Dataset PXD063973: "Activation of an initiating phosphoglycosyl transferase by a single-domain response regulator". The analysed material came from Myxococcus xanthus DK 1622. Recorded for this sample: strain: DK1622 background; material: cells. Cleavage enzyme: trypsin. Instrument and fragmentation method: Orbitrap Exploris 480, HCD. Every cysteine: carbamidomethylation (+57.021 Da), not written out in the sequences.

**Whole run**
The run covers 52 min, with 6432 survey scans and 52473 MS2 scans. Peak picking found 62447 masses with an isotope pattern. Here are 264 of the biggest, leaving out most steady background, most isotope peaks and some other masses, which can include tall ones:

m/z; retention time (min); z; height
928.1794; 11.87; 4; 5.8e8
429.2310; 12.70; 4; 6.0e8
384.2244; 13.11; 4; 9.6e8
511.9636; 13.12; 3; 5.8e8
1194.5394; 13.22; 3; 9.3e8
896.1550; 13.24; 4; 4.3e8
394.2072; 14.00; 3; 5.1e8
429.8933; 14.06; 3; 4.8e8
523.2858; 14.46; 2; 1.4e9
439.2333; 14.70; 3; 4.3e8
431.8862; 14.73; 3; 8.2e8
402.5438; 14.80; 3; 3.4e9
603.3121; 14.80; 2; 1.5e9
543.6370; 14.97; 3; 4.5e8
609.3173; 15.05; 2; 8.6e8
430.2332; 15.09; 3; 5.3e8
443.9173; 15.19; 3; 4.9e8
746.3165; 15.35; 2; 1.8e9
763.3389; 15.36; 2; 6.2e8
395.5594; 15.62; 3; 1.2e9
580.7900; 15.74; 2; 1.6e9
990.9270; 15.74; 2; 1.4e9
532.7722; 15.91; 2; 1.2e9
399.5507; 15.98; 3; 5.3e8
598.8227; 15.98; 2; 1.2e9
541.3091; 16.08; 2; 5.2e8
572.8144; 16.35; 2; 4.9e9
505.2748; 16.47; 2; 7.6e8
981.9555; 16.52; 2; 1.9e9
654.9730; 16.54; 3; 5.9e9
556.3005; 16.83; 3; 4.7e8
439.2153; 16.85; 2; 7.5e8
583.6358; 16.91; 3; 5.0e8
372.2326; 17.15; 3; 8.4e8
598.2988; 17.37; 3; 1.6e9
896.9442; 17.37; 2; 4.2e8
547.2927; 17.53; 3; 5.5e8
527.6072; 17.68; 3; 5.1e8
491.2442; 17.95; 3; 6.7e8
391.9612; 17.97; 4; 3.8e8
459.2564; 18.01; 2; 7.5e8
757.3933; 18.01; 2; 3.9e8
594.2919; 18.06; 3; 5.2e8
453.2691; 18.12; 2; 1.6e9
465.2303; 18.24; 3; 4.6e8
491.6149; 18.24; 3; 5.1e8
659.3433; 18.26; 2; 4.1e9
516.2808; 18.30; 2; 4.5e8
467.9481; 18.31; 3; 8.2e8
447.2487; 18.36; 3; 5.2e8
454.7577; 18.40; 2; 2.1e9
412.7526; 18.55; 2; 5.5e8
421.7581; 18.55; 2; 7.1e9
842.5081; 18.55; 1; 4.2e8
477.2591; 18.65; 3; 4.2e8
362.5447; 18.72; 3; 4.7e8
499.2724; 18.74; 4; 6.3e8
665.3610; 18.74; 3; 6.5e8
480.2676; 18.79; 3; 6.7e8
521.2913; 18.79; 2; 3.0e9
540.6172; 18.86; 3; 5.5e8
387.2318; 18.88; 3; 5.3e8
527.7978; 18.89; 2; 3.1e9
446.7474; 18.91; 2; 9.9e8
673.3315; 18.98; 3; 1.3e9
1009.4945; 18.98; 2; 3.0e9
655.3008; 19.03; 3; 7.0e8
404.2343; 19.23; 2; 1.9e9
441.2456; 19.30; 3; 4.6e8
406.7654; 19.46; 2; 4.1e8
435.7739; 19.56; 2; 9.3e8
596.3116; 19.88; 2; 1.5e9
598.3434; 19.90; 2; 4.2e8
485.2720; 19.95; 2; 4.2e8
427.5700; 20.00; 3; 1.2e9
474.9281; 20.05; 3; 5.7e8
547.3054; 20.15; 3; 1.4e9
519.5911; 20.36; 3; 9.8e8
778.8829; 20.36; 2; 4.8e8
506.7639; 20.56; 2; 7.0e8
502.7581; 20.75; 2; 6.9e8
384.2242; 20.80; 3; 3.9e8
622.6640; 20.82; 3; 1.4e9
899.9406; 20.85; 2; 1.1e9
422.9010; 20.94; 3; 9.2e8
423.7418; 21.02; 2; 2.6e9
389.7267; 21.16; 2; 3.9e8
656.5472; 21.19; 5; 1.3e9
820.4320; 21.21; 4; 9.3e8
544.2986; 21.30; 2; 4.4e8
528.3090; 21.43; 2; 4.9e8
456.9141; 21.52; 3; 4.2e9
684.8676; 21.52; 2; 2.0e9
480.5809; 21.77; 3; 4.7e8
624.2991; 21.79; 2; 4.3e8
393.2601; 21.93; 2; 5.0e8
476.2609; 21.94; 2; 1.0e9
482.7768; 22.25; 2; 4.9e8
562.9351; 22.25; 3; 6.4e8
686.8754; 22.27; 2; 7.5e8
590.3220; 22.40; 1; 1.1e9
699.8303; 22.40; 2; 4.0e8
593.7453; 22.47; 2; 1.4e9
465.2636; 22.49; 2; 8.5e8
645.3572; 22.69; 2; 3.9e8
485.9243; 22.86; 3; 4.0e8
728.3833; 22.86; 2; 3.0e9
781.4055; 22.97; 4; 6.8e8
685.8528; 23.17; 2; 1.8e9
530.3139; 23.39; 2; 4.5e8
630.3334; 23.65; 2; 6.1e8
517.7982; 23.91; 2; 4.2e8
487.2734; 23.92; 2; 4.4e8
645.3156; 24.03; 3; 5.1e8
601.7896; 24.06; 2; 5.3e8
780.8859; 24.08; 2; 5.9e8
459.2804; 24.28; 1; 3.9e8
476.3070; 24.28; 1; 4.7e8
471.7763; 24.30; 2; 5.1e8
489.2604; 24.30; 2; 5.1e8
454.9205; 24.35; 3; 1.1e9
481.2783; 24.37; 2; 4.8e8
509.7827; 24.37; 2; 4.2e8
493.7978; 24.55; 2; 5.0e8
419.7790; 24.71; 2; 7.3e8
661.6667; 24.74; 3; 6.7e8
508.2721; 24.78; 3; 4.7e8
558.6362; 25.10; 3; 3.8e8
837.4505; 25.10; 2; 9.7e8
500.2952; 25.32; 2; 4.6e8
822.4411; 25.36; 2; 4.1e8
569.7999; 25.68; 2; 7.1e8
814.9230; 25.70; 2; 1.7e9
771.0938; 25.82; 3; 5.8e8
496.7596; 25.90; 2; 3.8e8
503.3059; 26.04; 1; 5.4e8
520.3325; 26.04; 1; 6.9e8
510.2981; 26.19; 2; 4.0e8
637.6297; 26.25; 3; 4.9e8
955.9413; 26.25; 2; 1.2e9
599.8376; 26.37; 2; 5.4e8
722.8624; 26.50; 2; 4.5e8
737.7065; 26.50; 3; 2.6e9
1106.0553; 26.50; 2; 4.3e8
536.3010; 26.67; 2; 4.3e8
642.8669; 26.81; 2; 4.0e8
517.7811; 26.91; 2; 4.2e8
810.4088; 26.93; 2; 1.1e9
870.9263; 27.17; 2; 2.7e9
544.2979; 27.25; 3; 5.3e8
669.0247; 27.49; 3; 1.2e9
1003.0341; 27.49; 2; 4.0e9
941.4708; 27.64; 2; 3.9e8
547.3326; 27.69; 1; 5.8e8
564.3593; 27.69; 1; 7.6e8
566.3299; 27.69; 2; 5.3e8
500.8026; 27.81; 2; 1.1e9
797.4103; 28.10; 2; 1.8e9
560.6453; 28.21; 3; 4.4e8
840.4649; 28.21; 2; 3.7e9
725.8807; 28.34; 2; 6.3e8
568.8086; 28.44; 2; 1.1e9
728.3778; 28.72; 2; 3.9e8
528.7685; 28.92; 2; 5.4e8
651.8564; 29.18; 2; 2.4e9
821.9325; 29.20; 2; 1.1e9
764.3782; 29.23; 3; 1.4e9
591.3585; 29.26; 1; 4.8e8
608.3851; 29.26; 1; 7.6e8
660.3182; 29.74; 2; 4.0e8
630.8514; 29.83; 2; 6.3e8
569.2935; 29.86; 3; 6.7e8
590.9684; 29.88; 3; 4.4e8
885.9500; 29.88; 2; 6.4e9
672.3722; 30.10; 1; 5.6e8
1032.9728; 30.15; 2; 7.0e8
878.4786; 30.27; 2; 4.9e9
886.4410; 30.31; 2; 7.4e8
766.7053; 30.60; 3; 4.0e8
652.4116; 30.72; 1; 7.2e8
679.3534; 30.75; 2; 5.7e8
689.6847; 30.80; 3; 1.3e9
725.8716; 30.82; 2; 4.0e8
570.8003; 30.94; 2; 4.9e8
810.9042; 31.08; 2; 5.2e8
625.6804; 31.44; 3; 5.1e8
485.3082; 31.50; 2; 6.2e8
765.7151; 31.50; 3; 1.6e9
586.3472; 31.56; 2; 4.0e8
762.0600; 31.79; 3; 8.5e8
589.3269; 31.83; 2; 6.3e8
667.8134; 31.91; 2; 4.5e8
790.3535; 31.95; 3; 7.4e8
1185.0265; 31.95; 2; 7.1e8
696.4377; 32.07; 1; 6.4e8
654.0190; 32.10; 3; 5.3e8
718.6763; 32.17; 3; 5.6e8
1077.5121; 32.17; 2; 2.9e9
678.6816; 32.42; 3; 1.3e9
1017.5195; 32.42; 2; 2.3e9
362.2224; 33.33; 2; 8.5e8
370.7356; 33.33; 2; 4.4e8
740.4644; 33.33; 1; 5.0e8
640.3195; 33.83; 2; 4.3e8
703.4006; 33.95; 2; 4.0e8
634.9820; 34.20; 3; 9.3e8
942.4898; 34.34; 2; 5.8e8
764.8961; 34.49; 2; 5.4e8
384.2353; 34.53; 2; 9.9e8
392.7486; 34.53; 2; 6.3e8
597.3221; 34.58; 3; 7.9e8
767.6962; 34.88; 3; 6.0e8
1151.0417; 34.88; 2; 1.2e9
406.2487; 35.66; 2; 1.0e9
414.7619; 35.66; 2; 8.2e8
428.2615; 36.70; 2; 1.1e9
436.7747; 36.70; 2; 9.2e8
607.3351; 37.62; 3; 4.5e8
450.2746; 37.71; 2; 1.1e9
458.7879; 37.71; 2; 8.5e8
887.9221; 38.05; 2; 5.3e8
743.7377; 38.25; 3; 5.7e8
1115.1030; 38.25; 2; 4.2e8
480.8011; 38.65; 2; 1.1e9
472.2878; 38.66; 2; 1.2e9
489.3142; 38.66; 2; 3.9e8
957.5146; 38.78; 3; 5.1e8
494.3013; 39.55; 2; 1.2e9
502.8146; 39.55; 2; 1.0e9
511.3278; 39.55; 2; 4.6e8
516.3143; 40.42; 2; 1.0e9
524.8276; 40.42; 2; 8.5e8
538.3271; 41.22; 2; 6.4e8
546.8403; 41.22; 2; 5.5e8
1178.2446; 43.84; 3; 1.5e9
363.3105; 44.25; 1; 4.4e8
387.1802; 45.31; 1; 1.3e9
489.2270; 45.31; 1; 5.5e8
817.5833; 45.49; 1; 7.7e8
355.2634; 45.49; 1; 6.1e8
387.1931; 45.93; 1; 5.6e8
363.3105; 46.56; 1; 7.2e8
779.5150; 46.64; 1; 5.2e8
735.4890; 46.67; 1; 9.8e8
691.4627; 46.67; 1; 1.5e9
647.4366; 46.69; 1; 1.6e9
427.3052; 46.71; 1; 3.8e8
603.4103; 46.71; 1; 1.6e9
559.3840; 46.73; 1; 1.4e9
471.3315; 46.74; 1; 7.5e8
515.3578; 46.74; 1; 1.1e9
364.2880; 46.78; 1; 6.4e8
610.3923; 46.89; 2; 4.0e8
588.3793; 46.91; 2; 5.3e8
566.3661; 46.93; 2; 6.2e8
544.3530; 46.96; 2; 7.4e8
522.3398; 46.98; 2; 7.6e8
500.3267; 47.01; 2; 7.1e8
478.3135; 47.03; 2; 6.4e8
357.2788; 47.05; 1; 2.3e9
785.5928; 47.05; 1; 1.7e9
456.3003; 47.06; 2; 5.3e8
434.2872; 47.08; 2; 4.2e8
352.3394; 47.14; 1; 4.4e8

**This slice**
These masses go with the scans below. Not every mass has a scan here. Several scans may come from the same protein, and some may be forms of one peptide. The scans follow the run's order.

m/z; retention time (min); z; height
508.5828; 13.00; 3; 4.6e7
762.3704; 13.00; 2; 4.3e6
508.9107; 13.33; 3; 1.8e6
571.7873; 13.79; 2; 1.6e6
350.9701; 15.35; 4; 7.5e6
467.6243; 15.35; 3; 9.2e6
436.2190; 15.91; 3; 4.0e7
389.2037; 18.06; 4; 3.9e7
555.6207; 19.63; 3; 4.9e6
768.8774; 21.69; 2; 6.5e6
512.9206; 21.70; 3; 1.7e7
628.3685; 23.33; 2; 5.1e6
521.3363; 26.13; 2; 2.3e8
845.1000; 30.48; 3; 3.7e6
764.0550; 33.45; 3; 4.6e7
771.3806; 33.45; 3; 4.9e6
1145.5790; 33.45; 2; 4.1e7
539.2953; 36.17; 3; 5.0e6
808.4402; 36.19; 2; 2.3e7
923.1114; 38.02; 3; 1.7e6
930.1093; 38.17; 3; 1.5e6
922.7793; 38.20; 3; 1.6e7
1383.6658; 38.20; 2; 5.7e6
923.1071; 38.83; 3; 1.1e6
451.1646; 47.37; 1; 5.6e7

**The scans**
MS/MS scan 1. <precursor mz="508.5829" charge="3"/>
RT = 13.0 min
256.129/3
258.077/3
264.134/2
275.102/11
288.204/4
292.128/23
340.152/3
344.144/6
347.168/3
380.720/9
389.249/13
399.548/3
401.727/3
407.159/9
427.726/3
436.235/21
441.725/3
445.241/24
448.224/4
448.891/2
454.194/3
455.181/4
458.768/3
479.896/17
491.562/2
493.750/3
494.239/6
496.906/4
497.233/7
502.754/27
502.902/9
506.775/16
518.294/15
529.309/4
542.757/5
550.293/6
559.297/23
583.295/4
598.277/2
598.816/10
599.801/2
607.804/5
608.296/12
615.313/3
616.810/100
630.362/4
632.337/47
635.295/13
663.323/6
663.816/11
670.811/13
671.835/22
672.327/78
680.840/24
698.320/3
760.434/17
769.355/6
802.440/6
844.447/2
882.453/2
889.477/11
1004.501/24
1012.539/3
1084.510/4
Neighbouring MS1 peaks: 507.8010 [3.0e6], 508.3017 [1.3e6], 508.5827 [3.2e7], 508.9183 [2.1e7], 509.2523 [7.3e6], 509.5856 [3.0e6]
ID: YQDIDEKNETLR (very strong, 99%)
Protein: Fic family protein (MXAN_2985, Q1D829)
Labelled peaks:
616.810 y10++
672.327 y11-NH3++
632.337 y5+
502.754 y8++
680.840 y11++
445.241 y7++
1004.501 y8+
292.128 b2+
559.297 y9++
671.835 y11-H2O++
436.235 y7-H2O++
760.434 y6+
518.294 y4+
389.249 y3+
608.296 y10-NH3++
889.477 y7+
275.102 b2-NH3+
407.159 b3+
380.720 y6++
344.144 internal DID
550.293 y9-H2O++
494.239 y8-NH3++
607.804 y10-H2O++
288.204 y2+
493.750 y8-H2O++
615.313 y5-NH3+
264.134 a2+
Apparently also in the isolation window: SPAGQSDIADHVDGR, 3+, precursor 508.91. Ions: b3+ 256.129, y3+ 347.168, y5+ 583.295, y6+ 698.320, y7+ 769.355, y10+ 1084.510

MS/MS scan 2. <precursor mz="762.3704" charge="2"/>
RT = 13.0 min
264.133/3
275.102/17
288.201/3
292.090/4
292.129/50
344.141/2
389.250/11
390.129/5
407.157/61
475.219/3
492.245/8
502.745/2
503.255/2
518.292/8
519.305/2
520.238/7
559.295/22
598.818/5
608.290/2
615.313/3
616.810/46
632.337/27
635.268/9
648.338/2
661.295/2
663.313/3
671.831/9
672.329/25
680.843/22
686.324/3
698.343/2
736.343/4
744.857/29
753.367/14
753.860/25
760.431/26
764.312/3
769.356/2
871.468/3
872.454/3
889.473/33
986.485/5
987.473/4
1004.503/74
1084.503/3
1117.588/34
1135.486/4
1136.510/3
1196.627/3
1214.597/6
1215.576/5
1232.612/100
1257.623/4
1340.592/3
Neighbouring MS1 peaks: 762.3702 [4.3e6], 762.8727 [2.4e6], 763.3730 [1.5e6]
The same neutral mass as scan 1, at another charge and at about the same time. Shared peaks include scan 1's y4+, y5+, y6+, y7+, y8+, y9++, y10++ and y11++.
ID: YQDIDEKNETLR (very strong, 99%)
Protein: Fic family protein (MXAN_2985, Q1D829)
Labelled peaks:
1232.612 y10+
1004.503 y8+
407.157 b3+
292.129 b2+
616.810 y10++
1117.588 y9+
889.473 y7+
632.337 y5+
760.431 y6+
753.860 precursor-NH3++
672.329 y11-NH3++
559.295 y9++
680.843 y11++
275.102 b2-NH3+
753.367 precursor-H2O++
389.250 y3+
671.831 y11-H2O++
635.268 b5+
492.245 a4+
518.292 y4+
520.238 b4+
1214.597 y10-H2O+
1215.576 y10-NH3+
390.129 b3-NH3+
986.485 y8-H2O+
1135.486 b9+
987.473 y8-NH3+
871.468 y7-H2O+
764.312 b6+
288.201 y2+
264.133 a2+
872.454 y7-NH3+
615.313 y5-NH3+
608.290 y10-NH3++

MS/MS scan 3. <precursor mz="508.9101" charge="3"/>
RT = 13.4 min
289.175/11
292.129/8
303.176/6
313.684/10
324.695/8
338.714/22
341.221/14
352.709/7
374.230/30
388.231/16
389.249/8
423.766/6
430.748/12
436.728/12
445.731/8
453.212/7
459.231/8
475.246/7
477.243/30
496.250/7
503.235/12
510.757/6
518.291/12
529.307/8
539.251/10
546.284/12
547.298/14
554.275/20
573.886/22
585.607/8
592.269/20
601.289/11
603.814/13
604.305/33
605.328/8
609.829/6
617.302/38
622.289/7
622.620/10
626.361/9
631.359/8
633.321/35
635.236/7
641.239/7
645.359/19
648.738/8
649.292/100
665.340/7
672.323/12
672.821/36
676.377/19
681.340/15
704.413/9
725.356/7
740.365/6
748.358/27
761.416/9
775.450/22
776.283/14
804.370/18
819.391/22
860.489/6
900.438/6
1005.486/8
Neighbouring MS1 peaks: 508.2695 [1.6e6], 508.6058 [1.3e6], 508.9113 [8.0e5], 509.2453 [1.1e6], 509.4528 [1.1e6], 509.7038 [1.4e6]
Relative to scan 1, this peptide measures about 0.98 Da heavier. Recurring here: that scan's b2+, y3+ and y4+. Shifted by that mass, divided by the ion's charge: scan 1's y5+ to 633.321, y6+ to 761.416, y7++ to 445.731, y8+ to 1005.486, y10++ to 617.302.
ID: YQDIDEKN(deam)ETLR (very strong, 99%)
Protein: Fic family protein (MXAN_2985, Q1D829)
Labelled peaks:
617.302 y10++
672.821 y11-NH3++
633.321 y5+
503.235 precursor-NH3+++
672.323 y11-H2O++
436.728 y7-H2O++
518.291 y4+
761.416 y6+
389.249 y3+
292.129 b2+
445.731 y7++
1005.486 y8+

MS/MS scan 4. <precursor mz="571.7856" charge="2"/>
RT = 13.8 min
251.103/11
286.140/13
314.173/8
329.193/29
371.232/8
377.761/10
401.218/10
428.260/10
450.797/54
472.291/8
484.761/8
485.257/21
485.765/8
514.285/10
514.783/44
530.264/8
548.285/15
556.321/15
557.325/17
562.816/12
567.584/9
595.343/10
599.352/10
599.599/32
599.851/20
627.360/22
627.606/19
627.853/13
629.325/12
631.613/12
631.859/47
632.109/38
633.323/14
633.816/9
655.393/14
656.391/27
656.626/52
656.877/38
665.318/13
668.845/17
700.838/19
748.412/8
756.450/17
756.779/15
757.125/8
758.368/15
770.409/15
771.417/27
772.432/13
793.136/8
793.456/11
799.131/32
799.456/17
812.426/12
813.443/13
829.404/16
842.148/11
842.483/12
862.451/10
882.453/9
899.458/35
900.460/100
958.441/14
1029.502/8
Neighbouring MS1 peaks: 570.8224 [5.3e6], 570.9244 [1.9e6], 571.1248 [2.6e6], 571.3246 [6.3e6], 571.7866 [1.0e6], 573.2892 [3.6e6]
ID: LAEAEVEPER (strong, 90%)
Protein: Phosphoenolpyruvate-protein phosphotransferase (ptsI, Q1CY71)
Labelled peaks:
829.404 y7+
758.368 y6+
958.441 y8+
629.325 y5+
401.218 y3+
1029.502 y9+
530.264 y4+
314.173 b3+
Apparently also in the isolation window: LKEDVQVPGR, 2+, precursor 570.82. Ions: y3+ 329.193, b3+ 371.232, y5+ 556.321, y6+ 655.393, y8+ 899.458

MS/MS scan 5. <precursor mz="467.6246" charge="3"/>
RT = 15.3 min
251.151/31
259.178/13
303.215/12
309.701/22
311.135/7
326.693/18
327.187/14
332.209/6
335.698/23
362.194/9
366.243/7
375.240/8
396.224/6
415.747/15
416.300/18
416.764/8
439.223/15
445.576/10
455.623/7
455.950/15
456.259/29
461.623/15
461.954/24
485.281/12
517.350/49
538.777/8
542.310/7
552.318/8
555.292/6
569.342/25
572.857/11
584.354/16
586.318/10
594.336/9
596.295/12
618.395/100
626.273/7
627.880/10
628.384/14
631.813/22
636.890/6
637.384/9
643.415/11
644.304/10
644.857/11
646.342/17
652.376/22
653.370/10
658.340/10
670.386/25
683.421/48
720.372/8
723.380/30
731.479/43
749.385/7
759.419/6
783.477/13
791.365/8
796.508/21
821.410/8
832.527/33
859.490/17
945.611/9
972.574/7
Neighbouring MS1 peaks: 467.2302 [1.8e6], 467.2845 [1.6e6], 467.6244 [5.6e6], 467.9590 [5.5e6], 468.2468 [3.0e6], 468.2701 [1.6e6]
ID: KQAQITLTTIKR (very strong, 99%)
Protein: Fic family protein (MXAN_2985, Q1D829)
Labelled peaks:
618.395 y5+
517.350 y4+
731.479 y6+
832.527 y7+
456.259 b4+
569.342 b5+
670.386 b6+
461.954 precursor-NH3+++
335.698 b6++
309.701 y5++
652.376 b6-H2O+
326.693 b6-H2O++
416.300 y3+
461.623 precursor-H2O+++
628.384 y11-H2O++ isotope
327.187 b6-NH3++
259.178 y4++
783.477 b7+
303.215 y2+
572.857 y10++
627.880 y11-H2O++
945.611 y8+
416.764 y7++
552.318 b5-NH3+
366.243 y6++
636.890 y11++
Apparently also in the isolation window: HLVVPVNR, 2+, precursor 467.29. Ions: b2+ 251.151, y4+ 485.281, y5+ 584.354, y6+ 683.421, y7+ 796.508

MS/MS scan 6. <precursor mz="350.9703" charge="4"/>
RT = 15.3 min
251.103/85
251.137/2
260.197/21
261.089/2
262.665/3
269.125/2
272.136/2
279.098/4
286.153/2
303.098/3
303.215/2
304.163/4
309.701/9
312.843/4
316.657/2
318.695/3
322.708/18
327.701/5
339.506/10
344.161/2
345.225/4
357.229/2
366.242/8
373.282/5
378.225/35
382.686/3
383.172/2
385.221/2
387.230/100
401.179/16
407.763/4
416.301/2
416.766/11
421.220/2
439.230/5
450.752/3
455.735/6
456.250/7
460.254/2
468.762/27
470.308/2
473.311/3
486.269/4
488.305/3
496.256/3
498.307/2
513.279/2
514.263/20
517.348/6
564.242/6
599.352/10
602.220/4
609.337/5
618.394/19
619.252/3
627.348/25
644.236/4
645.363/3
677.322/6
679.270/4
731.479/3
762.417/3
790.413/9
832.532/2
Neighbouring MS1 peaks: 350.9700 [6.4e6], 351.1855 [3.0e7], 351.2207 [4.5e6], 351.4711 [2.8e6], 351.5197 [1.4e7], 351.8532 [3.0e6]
Same neutral mass as scan 5, in a different charge state and at about the same time. Recurring here: scan 5's y3+, y4+, y5+, y5++, y6+, y6++, y7+ and y7++.
ID: KQAQITLTTIKR (strong, 90%)
Protein: Fic family protein (MXAN_2985, Q1D829)
Labelled peaks:
618.394 y5+
416.766 y7++
309.701 y5++
366.242 y6++
456.250 b4+
517.348 y4+
439.230 b4-NH3+
407.763 y7-H2O++
473.311 y8++
731.479 y6+
416.301 y3+
303.215 y2+
832.532 y7+

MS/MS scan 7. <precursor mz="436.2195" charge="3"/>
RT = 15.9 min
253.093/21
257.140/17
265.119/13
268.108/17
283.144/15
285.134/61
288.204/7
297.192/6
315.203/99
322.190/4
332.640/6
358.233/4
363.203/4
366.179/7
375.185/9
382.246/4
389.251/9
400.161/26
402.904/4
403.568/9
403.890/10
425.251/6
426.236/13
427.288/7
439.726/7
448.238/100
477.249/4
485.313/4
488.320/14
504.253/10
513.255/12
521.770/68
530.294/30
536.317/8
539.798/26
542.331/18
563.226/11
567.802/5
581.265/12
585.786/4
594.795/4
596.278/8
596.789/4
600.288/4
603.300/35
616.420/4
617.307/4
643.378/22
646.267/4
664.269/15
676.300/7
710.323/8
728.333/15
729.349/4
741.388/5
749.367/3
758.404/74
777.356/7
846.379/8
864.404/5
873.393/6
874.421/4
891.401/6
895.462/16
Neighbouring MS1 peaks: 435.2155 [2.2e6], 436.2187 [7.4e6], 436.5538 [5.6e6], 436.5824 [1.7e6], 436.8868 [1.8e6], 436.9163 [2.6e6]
ID: TYFHDISQPAK (very strong, 99%)
Protein: Fic family protein (MXAN_2985, Q1D829)
Labelled peaks:
448.238 y8++
315.203 y3+
758.404 y7+
521.770 y9++
285.134 internal FH
603.300 y10++
530.294 y5+
400.161 internal FHD
643.378 y6+
253.093 internal HD
257.140 y5-NH3++
895.462 y8+
664.269 b5+
265.119 b2+
426.236 y4-NH3+
513.255 y9-NH3++
563.226 internal YFHD
846.379 b7-H2O+
439.726 y8-NH3++
366.179 internal HDI
777.356 b6+
425.251 y4-H2O+
332.640 b5++
297.192 y3-H2O+
322.190 y6++
646.267 b5-H2O+
749.367 a6+

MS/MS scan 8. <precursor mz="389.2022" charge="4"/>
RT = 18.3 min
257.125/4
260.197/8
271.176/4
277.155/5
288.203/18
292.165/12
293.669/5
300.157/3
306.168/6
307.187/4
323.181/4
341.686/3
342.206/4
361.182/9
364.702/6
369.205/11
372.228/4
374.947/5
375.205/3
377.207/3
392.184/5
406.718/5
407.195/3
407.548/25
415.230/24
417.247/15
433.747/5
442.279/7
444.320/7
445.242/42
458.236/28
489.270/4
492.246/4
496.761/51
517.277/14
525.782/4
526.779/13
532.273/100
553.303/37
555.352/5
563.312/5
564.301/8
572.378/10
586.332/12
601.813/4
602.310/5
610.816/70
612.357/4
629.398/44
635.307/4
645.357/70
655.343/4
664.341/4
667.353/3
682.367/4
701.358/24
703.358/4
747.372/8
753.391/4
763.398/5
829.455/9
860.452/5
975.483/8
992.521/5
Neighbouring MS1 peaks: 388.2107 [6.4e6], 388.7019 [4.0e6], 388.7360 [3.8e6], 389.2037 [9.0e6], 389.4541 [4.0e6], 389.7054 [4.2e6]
ID: GYLDIYKDKPDAR (strong, 90%)
Protein: Fic family protein (MXAN_2985, Q1D829)
Labelled peaks:
610.816 y10++
496.761 y8++
445.242 y11+++
553.303 y9++
458.236 y4+
407.548 y10+++
415.230 y7++
701.358 y6+
586.332 y5+
292.165 internal YK
369.205 y9+++
361.182 y3+
829.455 y7+
975.483 y8-NH3+
602.310 y10-NH3++
992.521 y8+
392.184 internal YLD
406.718 y7-NH3++
293.669 y5++
374.947 y12++++
277.155 y7+++
601.813 y10-H2O++
407.195 internal YKD
667.353 y11++

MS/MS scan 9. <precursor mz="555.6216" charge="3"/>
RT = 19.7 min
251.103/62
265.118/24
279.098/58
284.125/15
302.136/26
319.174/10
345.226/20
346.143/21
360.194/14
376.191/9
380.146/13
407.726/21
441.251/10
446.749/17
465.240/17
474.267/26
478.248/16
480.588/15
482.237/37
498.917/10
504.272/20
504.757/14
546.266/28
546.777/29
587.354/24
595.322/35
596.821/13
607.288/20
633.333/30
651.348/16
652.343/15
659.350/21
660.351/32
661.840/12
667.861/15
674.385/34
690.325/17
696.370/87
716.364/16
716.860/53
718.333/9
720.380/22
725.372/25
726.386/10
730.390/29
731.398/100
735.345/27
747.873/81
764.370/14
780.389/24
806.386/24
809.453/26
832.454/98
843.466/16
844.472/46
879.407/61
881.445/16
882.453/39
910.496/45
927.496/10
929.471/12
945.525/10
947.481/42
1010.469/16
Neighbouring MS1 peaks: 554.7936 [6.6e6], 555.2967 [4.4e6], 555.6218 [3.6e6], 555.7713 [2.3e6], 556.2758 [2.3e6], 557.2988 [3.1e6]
ID: AVCDFIREEAAGAKK (weak, 60%)
Protein: Fic family protein (MXAN_2985, Q1D829), if the peptide is right
Labelled peaks:
747.873 y13++
674.385 y7+
659.350 y12-NH3++
667.861 y12++
498.917 y13+++
Apparently also in the isolation window: MVDMGSLGSGR, 2+, precursor 555.25. Ions: y3+ 319.174, b3+ 346.143, y7+ 633.333, y8+ 764.370

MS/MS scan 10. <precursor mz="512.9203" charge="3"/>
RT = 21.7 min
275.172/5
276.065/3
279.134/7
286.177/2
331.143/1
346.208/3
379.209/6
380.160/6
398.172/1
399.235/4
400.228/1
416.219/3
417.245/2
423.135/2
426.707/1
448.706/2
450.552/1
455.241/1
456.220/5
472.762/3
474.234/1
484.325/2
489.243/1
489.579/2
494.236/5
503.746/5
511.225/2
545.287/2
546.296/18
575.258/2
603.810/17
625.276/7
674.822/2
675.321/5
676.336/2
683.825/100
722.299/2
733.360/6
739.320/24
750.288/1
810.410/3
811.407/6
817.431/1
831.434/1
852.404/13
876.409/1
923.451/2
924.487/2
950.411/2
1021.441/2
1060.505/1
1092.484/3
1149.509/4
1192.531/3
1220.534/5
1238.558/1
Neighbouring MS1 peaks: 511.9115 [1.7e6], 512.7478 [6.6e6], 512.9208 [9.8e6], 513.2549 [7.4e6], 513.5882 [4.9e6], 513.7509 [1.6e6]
ID: AVCDFIREEAAGAK (very strong, 99%)
Protein: Fic family protein (MXAN_2985, Q1D829)
Labelled peaks:
683.825 y12++
603.810 y11++
733.360 y13++
275.172 y3+
456.220 y12+++
399.235 internal IRE
346.208 y4+
472.762 y9++
416.219 y8++
276.065 internal CD
417.245 y5+
674.822 y12-H2O++
423.135 internal CDF
489.579 y13+++ isotope
331.143 b3+
489.243 y13+++
831.434 y8+

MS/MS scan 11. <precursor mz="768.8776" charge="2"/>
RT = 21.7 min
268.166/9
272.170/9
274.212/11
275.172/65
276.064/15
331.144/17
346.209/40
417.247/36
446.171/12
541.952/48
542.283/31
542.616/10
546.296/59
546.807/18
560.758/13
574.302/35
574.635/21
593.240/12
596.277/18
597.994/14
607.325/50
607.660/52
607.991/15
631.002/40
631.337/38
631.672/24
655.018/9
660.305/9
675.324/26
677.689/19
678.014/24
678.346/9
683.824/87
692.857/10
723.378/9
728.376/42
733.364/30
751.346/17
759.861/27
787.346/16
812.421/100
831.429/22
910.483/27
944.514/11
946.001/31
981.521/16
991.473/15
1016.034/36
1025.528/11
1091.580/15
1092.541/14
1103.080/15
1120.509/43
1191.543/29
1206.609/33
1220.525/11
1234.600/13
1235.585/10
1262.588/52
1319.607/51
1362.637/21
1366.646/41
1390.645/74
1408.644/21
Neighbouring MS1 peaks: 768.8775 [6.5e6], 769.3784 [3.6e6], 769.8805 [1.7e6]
The same neutral mass as scan 10, in a different charge state and at about the same time. The peaks in common include scan 10's b3+, y3+, y4+, y5+, y8+, y12++ and y13++.
ID: AVCDFIREEAAGAK (very strong, 99%)
Protein: Fic family protein (MXAN_2985, Q1D829)
Labelled peaks:
683.824 y12++
1390.645 b13+
275.172 y3+
546.296 y6+
1262.588 b11+
1319.607 b12+
1120.509 b9+
1366.646 y12+
346.209 y4+
417.247 y5+
1206.609 y11+
733.364 y13++
1191.543 b10+
759.861 precursor-H2O++
675.324 y7+
831.429 y8+
596.277 b10++
331.144 b3+
991.473 b8+
1091.580 y10+
276.064 internal CD
560.758 b9++
593.240 b5+
446.171 b4+
944.514 y9+
660.305 b12++

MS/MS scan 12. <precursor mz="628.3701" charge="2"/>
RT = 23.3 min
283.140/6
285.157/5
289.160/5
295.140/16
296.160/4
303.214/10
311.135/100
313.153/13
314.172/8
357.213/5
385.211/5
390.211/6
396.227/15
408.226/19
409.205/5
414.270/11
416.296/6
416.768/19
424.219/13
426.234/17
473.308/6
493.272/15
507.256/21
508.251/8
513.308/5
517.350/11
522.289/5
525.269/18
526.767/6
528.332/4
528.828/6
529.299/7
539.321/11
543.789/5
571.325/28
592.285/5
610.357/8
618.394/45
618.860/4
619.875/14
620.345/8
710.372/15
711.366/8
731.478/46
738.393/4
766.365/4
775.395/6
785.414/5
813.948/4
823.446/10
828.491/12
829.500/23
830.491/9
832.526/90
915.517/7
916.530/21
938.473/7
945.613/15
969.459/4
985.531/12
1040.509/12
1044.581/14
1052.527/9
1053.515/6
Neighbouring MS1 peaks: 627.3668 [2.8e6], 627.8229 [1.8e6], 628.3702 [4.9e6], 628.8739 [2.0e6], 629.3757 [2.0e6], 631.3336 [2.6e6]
Compared with scan 5, this peptide measures about 145.13 Da lighter. Recurring here: scan 5's y2+, y3+, y4+, y5+, y6+, y7+, y7++ and y8+. Shifted by that mass: scan 5's b4+ to 311.135 (b3+ here), b5+ to 424.219 (b4+ here), b6+ to 525.269 (b5+ here).
ID: (pyro)-QAQITLTTIKR (very strong, 99%)
Protein: Fic family protein (MXAN_2985, Q1D829)
Labelled peaks:
311.135 b3+
832.526 y7+
731.478 y6+
618.394 y5+
507.256 b5-H2O+
416.768 y7++
525.269 b5+
396.227 a4+
945.613 y8+
424.219 b4+
517.350 y4+
303.214 y2+
620.345 b6-H2O+
283.140 a3+
528.828 y9-NH3++
416.296 y3+
473.308 y8++
528.332 y9-H2O++

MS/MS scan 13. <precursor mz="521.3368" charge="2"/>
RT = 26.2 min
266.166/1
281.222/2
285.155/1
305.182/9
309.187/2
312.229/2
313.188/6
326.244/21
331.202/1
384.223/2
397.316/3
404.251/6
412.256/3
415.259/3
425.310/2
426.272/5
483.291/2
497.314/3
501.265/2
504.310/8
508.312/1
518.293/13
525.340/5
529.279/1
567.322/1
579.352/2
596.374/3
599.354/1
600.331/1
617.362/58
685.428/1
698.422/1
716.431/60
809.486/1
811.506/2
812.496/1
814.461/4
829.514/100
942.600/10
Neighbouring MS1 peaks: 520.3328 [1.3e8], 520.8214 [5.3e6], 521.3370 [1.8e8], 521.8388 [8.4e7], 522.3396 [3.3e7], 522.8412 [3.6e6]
ID: VLLVVNVASK (very strong, 99%)
Protein: Glutathione peroxidase (MXAN_7090, Q1CWM0)
Labelled peaks:
829.514 y8+
716.431 y7+
617.362 y6+
326.244 b3+
518.293 y5+
942.600 y9+
305.182 y3+
313.188 internal VVN
404.251 y4+
426.272 internal LVVN
397.316 a4+
412.256 internal VVNV
415.259 y8++
425.310 b4+
811.506 y8-H2O+
501.265 y5-NH3+
384.223 internal VNVA
312.229 internal LVV
309.187 y6++
600.331 y6-NH3+
812.496 y8-NH3+
698.422 y7-H2O+
285.155 internal NVA
599.354 y6-H2O+

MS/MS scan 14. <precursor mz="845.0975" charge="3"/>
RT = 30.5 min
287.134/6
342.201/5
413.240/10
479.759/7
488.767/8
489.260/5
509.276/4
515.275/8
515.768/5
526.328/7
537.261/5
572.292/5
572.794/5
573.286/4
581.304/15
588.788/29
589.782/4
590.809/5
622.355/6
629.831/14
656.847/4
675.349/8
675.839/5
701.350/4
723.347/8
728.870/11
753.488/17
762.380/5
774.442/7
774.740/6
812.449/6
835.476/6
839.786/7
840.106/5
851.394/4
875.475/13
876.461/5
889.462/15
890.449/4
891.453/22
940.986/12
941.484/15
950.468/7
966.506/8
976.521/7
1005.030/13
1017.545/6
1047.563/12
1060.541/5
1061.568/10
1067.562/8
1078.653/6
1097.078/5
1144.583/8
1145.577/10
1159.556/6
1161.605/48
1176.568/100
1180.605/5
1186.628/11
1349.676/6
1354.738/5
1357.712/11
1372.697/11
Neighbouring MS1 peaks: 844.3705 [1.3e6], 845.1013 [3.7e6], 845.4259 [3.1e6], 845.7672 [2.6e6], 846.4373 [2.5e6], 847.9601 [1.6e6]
ID: SRLQGYGITANPVPEVQWNFEK (very strong, 99%)
Protein: Glutathione peroxidase (MXAN_7090, Q1CWM0)
Labelled peaks:
1176.568 y9+
1161.605 b11+
588.788 y9++
581.304 b11++
629.831 b12++
875.475 b8+
1047.563 b10+
1357.712 b13+
1372.697 y11+
1145.577 y20++
488.767 b9++
515.275 b10-H2O++
1144.583 b11-NH3+
723.347 y5+
950.468 y7+
976.521 b9+
479.759 b9-H2O++
287.134 internal TAN
1159.556 y9-NH3+
572.794 b11-NH3++
515.768 b10-NH3++
572.292 b11-H2O++
537.261 y4+
762.380 b7+
851.394 y6+
Apparently also in the isolation window: VLEALKVPLDFEYKDAGTEVVAK, 3+, precursor 845.46. Ions: b3+ 342.201, b4+ 413.240, b7+ 753.488, y9+ 889.462, b10+ 1078.653

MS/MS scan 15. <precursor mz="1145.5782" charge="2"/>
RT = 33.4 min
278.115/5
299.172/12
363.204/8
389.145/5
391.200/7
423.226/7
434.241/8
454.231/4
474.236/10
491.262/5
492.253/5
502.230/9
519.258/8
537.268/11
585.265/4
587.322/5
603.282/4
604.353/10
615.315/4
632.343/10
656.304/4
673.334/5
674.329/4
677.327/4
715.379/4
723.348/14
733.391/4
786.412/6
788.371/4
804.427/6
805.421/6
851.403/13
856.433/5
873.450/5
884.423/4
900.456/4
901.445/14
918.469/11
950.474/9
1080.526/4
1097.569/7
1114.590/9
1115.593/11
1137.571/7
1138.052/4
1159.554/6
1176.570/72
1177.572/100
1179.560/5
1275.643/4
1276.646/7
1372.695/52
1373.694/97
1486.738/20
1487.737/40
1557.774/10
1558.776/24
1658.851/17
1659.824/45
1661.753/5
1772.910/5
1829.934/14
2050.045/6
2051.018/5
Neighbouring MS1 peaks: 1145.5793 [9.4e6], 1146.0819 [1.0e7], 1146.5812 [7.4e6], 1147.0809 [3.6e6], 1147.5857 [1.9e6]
Relative to scan 14, the neutral mass is about 243.13 Da lighter. The peaks in common include scan 14's y4+, y5+, y6+, y7+, y9+ and y11+. Shifted by that mass: that scan's b7+ to 519.258 (b5+ here), b8+ to 632.343 (b6+ here), b9+ to 733.391 (b7+ here), b10+ to 804.427 (b8+ here), b11+ to 918.469 (b9+ here).
ID: LQGYGITANPVPEVQWNFEK (very strong, 99%)
Protein: Glutathione peroxidase (MXAN_7090, Q1CWM0)
Labelled peaks:
1177.572 y9+ isotope
1176.570 y9+
1372.695 y11+
1486.738 y12+
901.445 b9-NH3+
723.348 y5+
851.403 y6+
299.172 b3+
918.469 b9+
537.268 y4+
1115.593 b11+ isotope
632.343 b6+
1557.774 y13+
1114.590 b11+
950.474 y7+
502.230 b5-NH3+
519.258 b5+
1097.569 b11-NH3+
391.200 internal GYGI
423.226 y3+
1159.554 y9-NH3+
804.427 b8+
786.412 b8-H2O+
491.262 a5+
278.115 internal GYG
615.315 b6-NH3+
900.456 b9-H2O+
1275.643 y10+
1080.526 y19-NH3++
715.379 b7-H2O+
733.391 b7+
454.231 internal PEVQ

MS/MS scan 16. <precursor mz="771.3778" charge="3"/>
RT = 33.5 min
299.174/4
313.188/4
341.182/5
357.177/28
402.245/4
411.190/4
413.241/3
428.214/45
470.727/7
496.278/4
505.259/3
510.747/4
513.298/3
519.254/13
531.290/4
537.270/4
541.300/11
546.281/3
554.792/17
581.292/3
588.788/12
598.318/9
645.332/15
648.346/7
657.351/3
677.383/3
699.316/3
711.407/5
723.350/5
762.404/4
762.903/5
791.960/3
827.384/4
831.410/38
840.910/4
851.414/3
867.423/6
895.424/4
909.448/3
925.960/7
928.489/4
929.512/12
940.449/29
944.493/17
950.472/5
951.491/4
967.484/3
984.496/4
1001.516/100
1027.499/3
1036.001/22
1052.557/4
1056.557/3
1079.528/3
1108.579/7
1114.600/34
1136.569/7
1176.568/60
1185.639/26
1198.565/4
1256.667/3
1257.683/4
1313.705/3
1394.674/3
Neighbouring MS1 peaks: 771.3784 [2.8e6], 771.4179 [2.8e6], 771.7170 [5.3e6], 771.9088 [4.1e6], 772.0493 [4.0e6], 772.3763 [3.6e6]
ID: unidentified

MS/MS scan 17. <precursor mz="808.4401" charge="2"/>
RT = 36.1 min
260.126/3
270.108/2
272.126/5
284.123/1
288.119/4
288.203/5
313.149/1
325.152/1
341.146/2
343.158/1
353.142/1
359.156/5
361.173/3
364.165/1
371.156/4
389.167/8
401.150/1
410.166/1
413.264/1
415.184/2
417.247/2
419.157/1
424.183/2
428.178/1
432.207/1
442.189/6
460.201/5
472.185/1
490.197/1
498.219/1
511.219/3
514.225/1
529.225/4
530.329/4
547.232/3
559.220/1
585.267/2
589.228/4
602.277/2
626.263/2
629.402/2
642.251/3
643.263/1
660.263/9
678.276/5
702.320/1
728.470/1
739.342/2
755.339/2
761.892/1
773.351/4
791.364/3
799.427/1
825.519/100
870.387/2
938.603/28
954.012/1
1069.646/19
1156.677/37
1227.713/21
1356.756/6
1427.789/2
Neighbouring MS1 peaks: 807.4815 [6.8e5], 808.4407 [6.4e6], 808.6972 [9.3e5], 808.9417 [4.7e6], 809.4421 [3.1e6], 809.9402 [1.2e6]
ID: TSAEASMIPVVLEIR (very strong, 99%)
Protein: Fic family protein (MXAN_2985, Q1D829)
Labelled peaks:
825.519 y7+
1156.677 y10+
938.603 y8+
1227.713 y11+
1069.646 y9+
660.263 b7-H2O+
389.167 b4+
1356.756 y12+
442.189 b5-H2O+
460.201 b5+
678.276 b7+
288.203 y2+
272.126 internal AEA
359.156 internal SAEA
529.225 b6-H2O+
288.119 internal SAE
530.329 y4+
371.156 b4-H2O+
773.351 b8-H2O+
791.364 b8+
361.173 a4+
547.232 b6+
260.126 b3+
417.247 y3+
629.402 y5+
1427.789 y13+
270.108 internal SAE-H2O
799.427 precursor-H2O++
728.470 y6+
432.207 a5+
419.157 internal EASM
413.264 y7++
Apparently also in the isolation window: SFSGSMIGGIQETQEMLDFCGK, 3+, precursor 808.03. Ions: y3+ 364.165, y5+ 626.263, y6+ 739.342, y7+ 870.387

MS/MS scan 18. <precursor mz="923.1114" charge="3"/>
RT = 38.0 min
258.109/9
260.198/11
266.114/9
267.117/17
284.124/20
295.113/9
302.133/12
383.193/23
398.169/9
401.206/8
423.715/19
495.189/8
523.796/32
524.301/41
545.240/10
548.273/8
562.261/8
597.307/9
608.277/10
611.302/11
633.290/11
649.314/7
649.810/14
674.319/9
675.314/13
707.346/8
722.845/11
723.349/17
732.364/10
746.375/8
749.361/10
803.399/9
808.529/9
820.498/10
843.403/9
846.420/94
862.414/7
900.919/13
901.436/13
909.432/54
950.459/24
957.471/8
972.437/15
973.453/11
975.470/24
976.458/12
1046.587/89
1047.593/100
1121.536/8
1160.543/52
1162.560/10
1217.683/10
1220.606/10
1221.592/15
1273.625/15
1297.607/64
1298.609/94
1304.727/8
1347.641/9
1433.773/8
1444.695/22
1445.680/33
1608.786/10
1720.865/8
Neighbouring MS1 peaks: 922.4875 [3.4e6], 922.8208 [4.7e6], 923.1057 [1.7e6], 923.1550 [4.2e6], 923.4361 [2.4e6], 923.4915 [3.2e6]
ID: AEGFEVLGFPANN(deam)FLGQEPGSESEIK (weak, 50%); else AEGFEVLGFPAN(deam)NFLGQEPGSESEIK (very weak, 35%)
Protein: Glutathione peroxidase (MXAN_7090, Q1CWM0)
Labelled peaks (top candidate):
846.420 y8+
909.432 y17++
1160.543 y11+
950.459 b9+
975.470 y9+
284.124 internal EPG
423.715 y8++
1273.625 y12+
675.314 y6-NH3+
900.919 y17-NH3++
260.198 y2+
633.290 b6+
545.240 internal PANN(deam)F
749.361 y7+
803.399 b8+
1347.641 b13+
258.109 b3+
266.114 internal EPG-H2O
398.169 internal PANN(deam)
746.375 b7+

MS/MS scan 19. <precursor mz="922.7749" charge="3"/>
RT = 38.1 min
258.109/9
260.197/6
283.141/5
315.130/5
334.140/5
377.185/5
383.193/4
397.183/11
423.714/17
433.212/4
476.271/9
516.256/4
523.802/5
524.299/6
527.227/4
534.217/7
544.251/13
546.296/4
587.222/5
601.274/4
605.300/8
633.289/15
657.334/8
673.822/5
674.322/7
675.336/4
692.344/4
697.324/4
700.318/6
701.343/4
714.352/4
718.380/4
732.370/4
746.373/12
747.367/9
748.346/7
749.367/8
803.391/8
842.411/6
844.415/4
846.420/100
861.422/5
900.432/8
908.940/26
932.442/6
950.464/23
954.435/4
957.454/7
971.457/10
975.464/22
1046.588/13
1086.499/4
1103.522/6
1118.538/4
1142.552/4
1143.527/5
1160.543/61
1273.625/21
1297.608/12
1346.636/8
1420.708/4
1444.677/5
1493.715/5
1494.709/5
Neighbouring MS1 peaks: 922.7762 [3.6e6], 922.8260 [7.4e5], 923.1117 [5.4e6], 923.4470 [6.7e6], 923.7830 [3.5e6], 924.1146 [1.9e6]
ID: AEGFEVLGFPANNFLGQEPGSESEIK (strong, 90%)
Protein: Glutathione peroxidase (MXAN_7090, Q1CWM0)
Labelled peaks:
846.420 y8+
1160.543 y11+
908.940 y17++
950.464 b9+
975.464 y9+
1273.625 y12+
423.714 y8++
633.289 b6+
544.251 internal PANNF
746.373 b7+
397.183 internal PANN
476.271 y4+
258.109 b3+
1346.636 b13+
803.391 b8+
900.432 y17-NH3++
657.334 internal PANNFL
749.367 y7+
957.454 y9-H2O+
534.217 b5+
1103.522 y10+
260.197 y2+
334.140 internal EGF
283.141 internal PAN
1494.709 b14+ isotope
1493.715 b14+
1143.527 y11-NH3+
315.130 internal GQE
1086.499 y10-NH3+
433.212 internal GFEV
692.344 y6+
718.380 a7+
1420.708 y13+

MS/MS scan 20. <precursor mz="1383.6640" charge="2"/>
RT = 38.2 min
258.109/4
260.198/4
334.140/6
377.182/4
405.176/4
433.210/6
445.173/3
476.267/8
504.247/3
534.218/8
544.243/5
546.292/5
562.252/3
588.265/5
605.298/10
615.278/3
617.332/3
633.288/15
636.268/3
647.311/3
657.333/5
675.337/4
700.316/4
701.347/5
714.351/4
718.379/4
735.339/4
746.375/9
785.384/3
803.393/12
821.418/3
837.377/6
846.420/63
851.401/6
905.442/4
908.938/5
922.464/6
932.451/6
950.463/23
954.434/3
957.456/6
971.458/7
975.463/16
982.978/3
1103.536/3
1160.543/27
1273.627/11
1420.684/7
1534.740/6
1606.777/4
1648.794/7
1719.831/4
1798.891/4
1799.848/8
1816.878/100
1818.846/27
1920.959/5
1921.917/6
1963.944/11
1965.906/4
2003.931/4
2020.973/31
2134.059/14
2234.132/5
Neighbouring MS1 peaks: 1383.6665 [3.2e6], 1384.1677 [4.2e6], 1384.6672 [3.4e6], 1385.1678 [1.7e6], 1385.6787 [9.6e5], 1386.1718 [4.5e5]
Same neutral mass as scan 19, at another charge and at about the same time. Recurring here: that scan's y4+, y8+, y9+, y10+, y11+, y12+, y13+ and y17++.
ID: AEGFEVLGFPANNFLGQEPGSESEIK (very strong, 99%)
Protein: Glutathione peroxidase (MXAN_7090, Q1CWM0)
Labelled peaks:
1816.878 y17+
846.420 y8+
2020.973 y19+
1160.543 y11+
950.463 b9+
975.463 y9+
633.288 b6+
2134.059 y20+
803.393 b8+
1273.627 y12+
1963.944 y18+
746.375 b7+
1799.848 y17-NH3+
476.267 y4+
534.218 b5+
1420.684 y13+
1648.794 y15+
932.451 b9-H2O+
922.464 a9+
1534.740 y14+
433.210 internal GFEV
334.140 internal EGF
957.456 y9-H2O+
851.401 y16-H2O++
908.938 y17++
657.333 internal PANNFL
2003.931 y19-NH3+
260.198 y2+
1606.777 b15+
1719.831 y16+
718.379 a7+
258.109 b3+
405.176 b4+
377.182 a4+
615.278 b6-H2O+
785.384 b8-H2O+
1103.536 y10+

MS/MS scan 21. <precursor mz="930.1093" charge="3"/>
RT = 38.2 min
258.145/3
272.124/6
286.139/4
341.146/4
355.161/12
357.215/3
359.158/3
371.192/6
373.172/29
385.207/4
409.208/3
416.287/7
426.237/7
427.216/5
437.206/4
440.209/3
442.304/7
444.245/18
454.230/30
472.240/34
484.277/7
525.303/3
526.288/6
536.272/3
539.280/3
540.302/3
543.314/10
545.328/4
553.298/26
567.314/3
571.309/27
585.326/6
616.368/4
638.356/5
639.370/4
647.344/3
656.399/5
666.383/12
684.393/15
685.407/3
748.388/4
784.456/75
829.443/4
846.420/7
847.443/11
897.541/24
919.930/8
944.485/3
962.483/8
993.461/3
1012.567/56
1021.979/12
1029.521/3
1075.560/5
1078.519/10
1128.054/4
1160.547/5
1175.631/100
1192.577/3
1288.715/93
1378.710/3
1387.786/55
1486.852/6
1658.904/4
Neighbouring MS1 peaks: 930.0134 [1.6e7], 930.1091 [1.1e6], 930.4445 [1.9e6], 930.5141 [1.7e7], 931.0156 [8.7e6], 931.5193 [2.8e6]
ID: AEGFEVLGFPANNFLGQEPGSESEIK plus a sodium ion in place of a proton (+21.982 Da), site not determined (weak, 40%)
Protein: Glutathione peroxidase (MXAN_7090, Q1CWM0), if the peptide is right
Labelled peaks:
1021.979 y19++
1078.519 y20++
919.930 y17++
846.420 y8+
1128.054 y21++
993.461 y18++
1192.577 y22++

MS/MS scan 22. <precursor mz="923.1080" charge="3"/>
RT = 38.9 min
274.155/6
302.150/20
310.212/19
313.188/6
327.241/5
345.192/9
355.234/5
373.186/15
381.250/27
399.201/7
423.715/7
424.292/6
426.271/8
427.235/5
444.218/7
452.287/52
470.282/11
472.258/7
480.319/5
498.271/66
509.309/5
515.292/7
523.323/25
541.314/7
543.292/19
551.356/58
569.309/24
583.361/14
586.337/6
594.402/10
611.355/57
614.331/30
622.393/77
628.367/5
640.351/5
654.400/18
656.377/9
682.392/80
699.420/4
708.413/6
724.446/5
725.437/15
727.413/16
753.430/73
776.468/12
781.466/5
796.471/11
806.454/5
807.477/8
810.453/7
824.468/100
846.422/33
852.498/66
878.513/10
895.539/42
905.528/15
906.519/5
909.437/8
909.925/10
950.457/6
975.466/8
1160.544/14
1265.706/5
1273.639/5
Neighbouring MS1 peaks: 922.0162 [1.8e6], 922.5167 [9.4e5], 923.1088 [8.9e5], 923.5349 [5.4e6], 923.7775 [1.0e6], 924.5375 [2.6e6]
ID: AEGFEVLGFPANN(deam)FLGQEPGSESEIK (very weak, 30%); else AEGFEVLGFPAN(deam)NFLGQEPGSESEIK (very weak, 25%)
Protein: Glutathione peroxidase (MXAN_7090, Q1CWM0), if the peptide is right
Labelled peaks (top candidate):
846.422 y8+
1160.544 y11+
975.466 y9+
909.437 y17++
423.715 y8++
950.457 b9+
1273.639 y12+

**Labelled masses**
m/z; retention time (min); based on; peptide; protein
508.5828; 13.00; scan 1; YQDIDEKNETLR; Fic family protein (Q1D829)
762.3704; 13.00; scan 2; YQDIDEKNETLR; Fic family protein (Q1D829)
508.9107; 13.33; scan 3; YQDIDEKN(deam)ETLR; Fic family protein (Q1D829)
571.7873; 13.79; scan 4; LAEAEVEPER; ptsI
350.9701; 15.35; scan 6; KQAQITLTTIKR; Fic family protein (Q1D829)
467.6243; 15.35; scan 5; KQAQITLTTIKR; Fic family protein (Q1D829)
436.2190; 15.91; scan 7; TYFHDISQPAK; Fic family protein (Q1D829)
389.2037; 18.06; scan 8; GYLDIYKDKPDAR; Fic family protein (Q1D829)
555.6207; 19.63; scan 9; AVCDFIREEAAGAKK (uncertain); Fic family protein (Q1D829), if the peptide is right
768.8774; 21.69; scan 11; AVCDFIREEAAGAK; Fic family protein (Q1D829)
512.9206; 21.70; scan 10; AVCDFIREEAAGAK; Fic family protein (Q1D829)
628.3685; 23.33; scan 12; (pyro)-QAQITLTTIKR; Fic family protein (Q1D829)
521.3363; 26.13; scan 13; VLLVVNVASK; Glutathione peroxidase (Q1CWM0)
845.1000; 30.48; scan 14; SRLQGYGITANPVPEVQWNFEK; Glutathione peroxidase (Q1CWM0)
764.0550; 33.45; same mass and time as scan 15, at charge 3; LQGYGITANPVPEVQWNFEK; Glutathione peroxidase (Q1CWM0)
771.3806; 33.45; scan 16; no label; -
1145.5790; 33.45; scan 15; LQGYGITANPVPEVQWNFEK; Glutathione peroxidase (Q1CWM0)
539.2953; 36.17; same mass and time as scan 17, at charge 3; TSAEASMIPVVLEIR; Fic family protein (Q1D829)
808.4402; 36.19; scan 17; TSAEASMIPVVLEIR; Fic family protein (Q1D829)
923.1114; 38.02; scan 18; AEGFEVLGFPANN(deam)FLGQEPGSESEIK (site uncertain); Glutathione peroxidase (Q1CWM0)
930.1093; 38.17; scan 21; AEGFEVLGFPANNFLGQEPGSESEIK + a sodium ion in place of a proton (+21.982 Da) (site open) (only a guess); Glutathione peroxidase (Q1CWM0), if the peptide is right
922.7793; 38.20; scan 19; AEGFEVLGFPANNFLGQEPGSESEIK; Glutathione peroxidase (Q1CWM0)
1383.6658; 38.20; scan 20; AEGFEVLGFPANNFLGQEPGSESEIK; Glutathione peroxidase (Q1CWM0)
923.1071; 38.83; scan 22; AEGFEVLGFPANN(deam)FLGQEPGSESEIK (only a guess); Glutathione peroxidase (Q1CWM0), if the peptide is right
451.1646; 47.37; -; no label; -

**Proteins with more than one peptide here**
- Scans 1, 2, 3, 5, 6, 7, 8, 10, 11, 12 and 17: 7 peptides of Fic family protein (MXAN_2985, Q1D829). These scans cover residues 44-68, 104-118, 122-147 and 194-204 of its 319 residues. Scan 9 may belong here too.
- Scans 13, 14, 15, 18, 19 and 20: 4 peptides of Glutathione peroxidase (MXAN_7090, Q1CWM0). These scans cover residues 27-36, 55-80 and 126-147 of its 183 residues. Scans 21 and 22 may belong here too.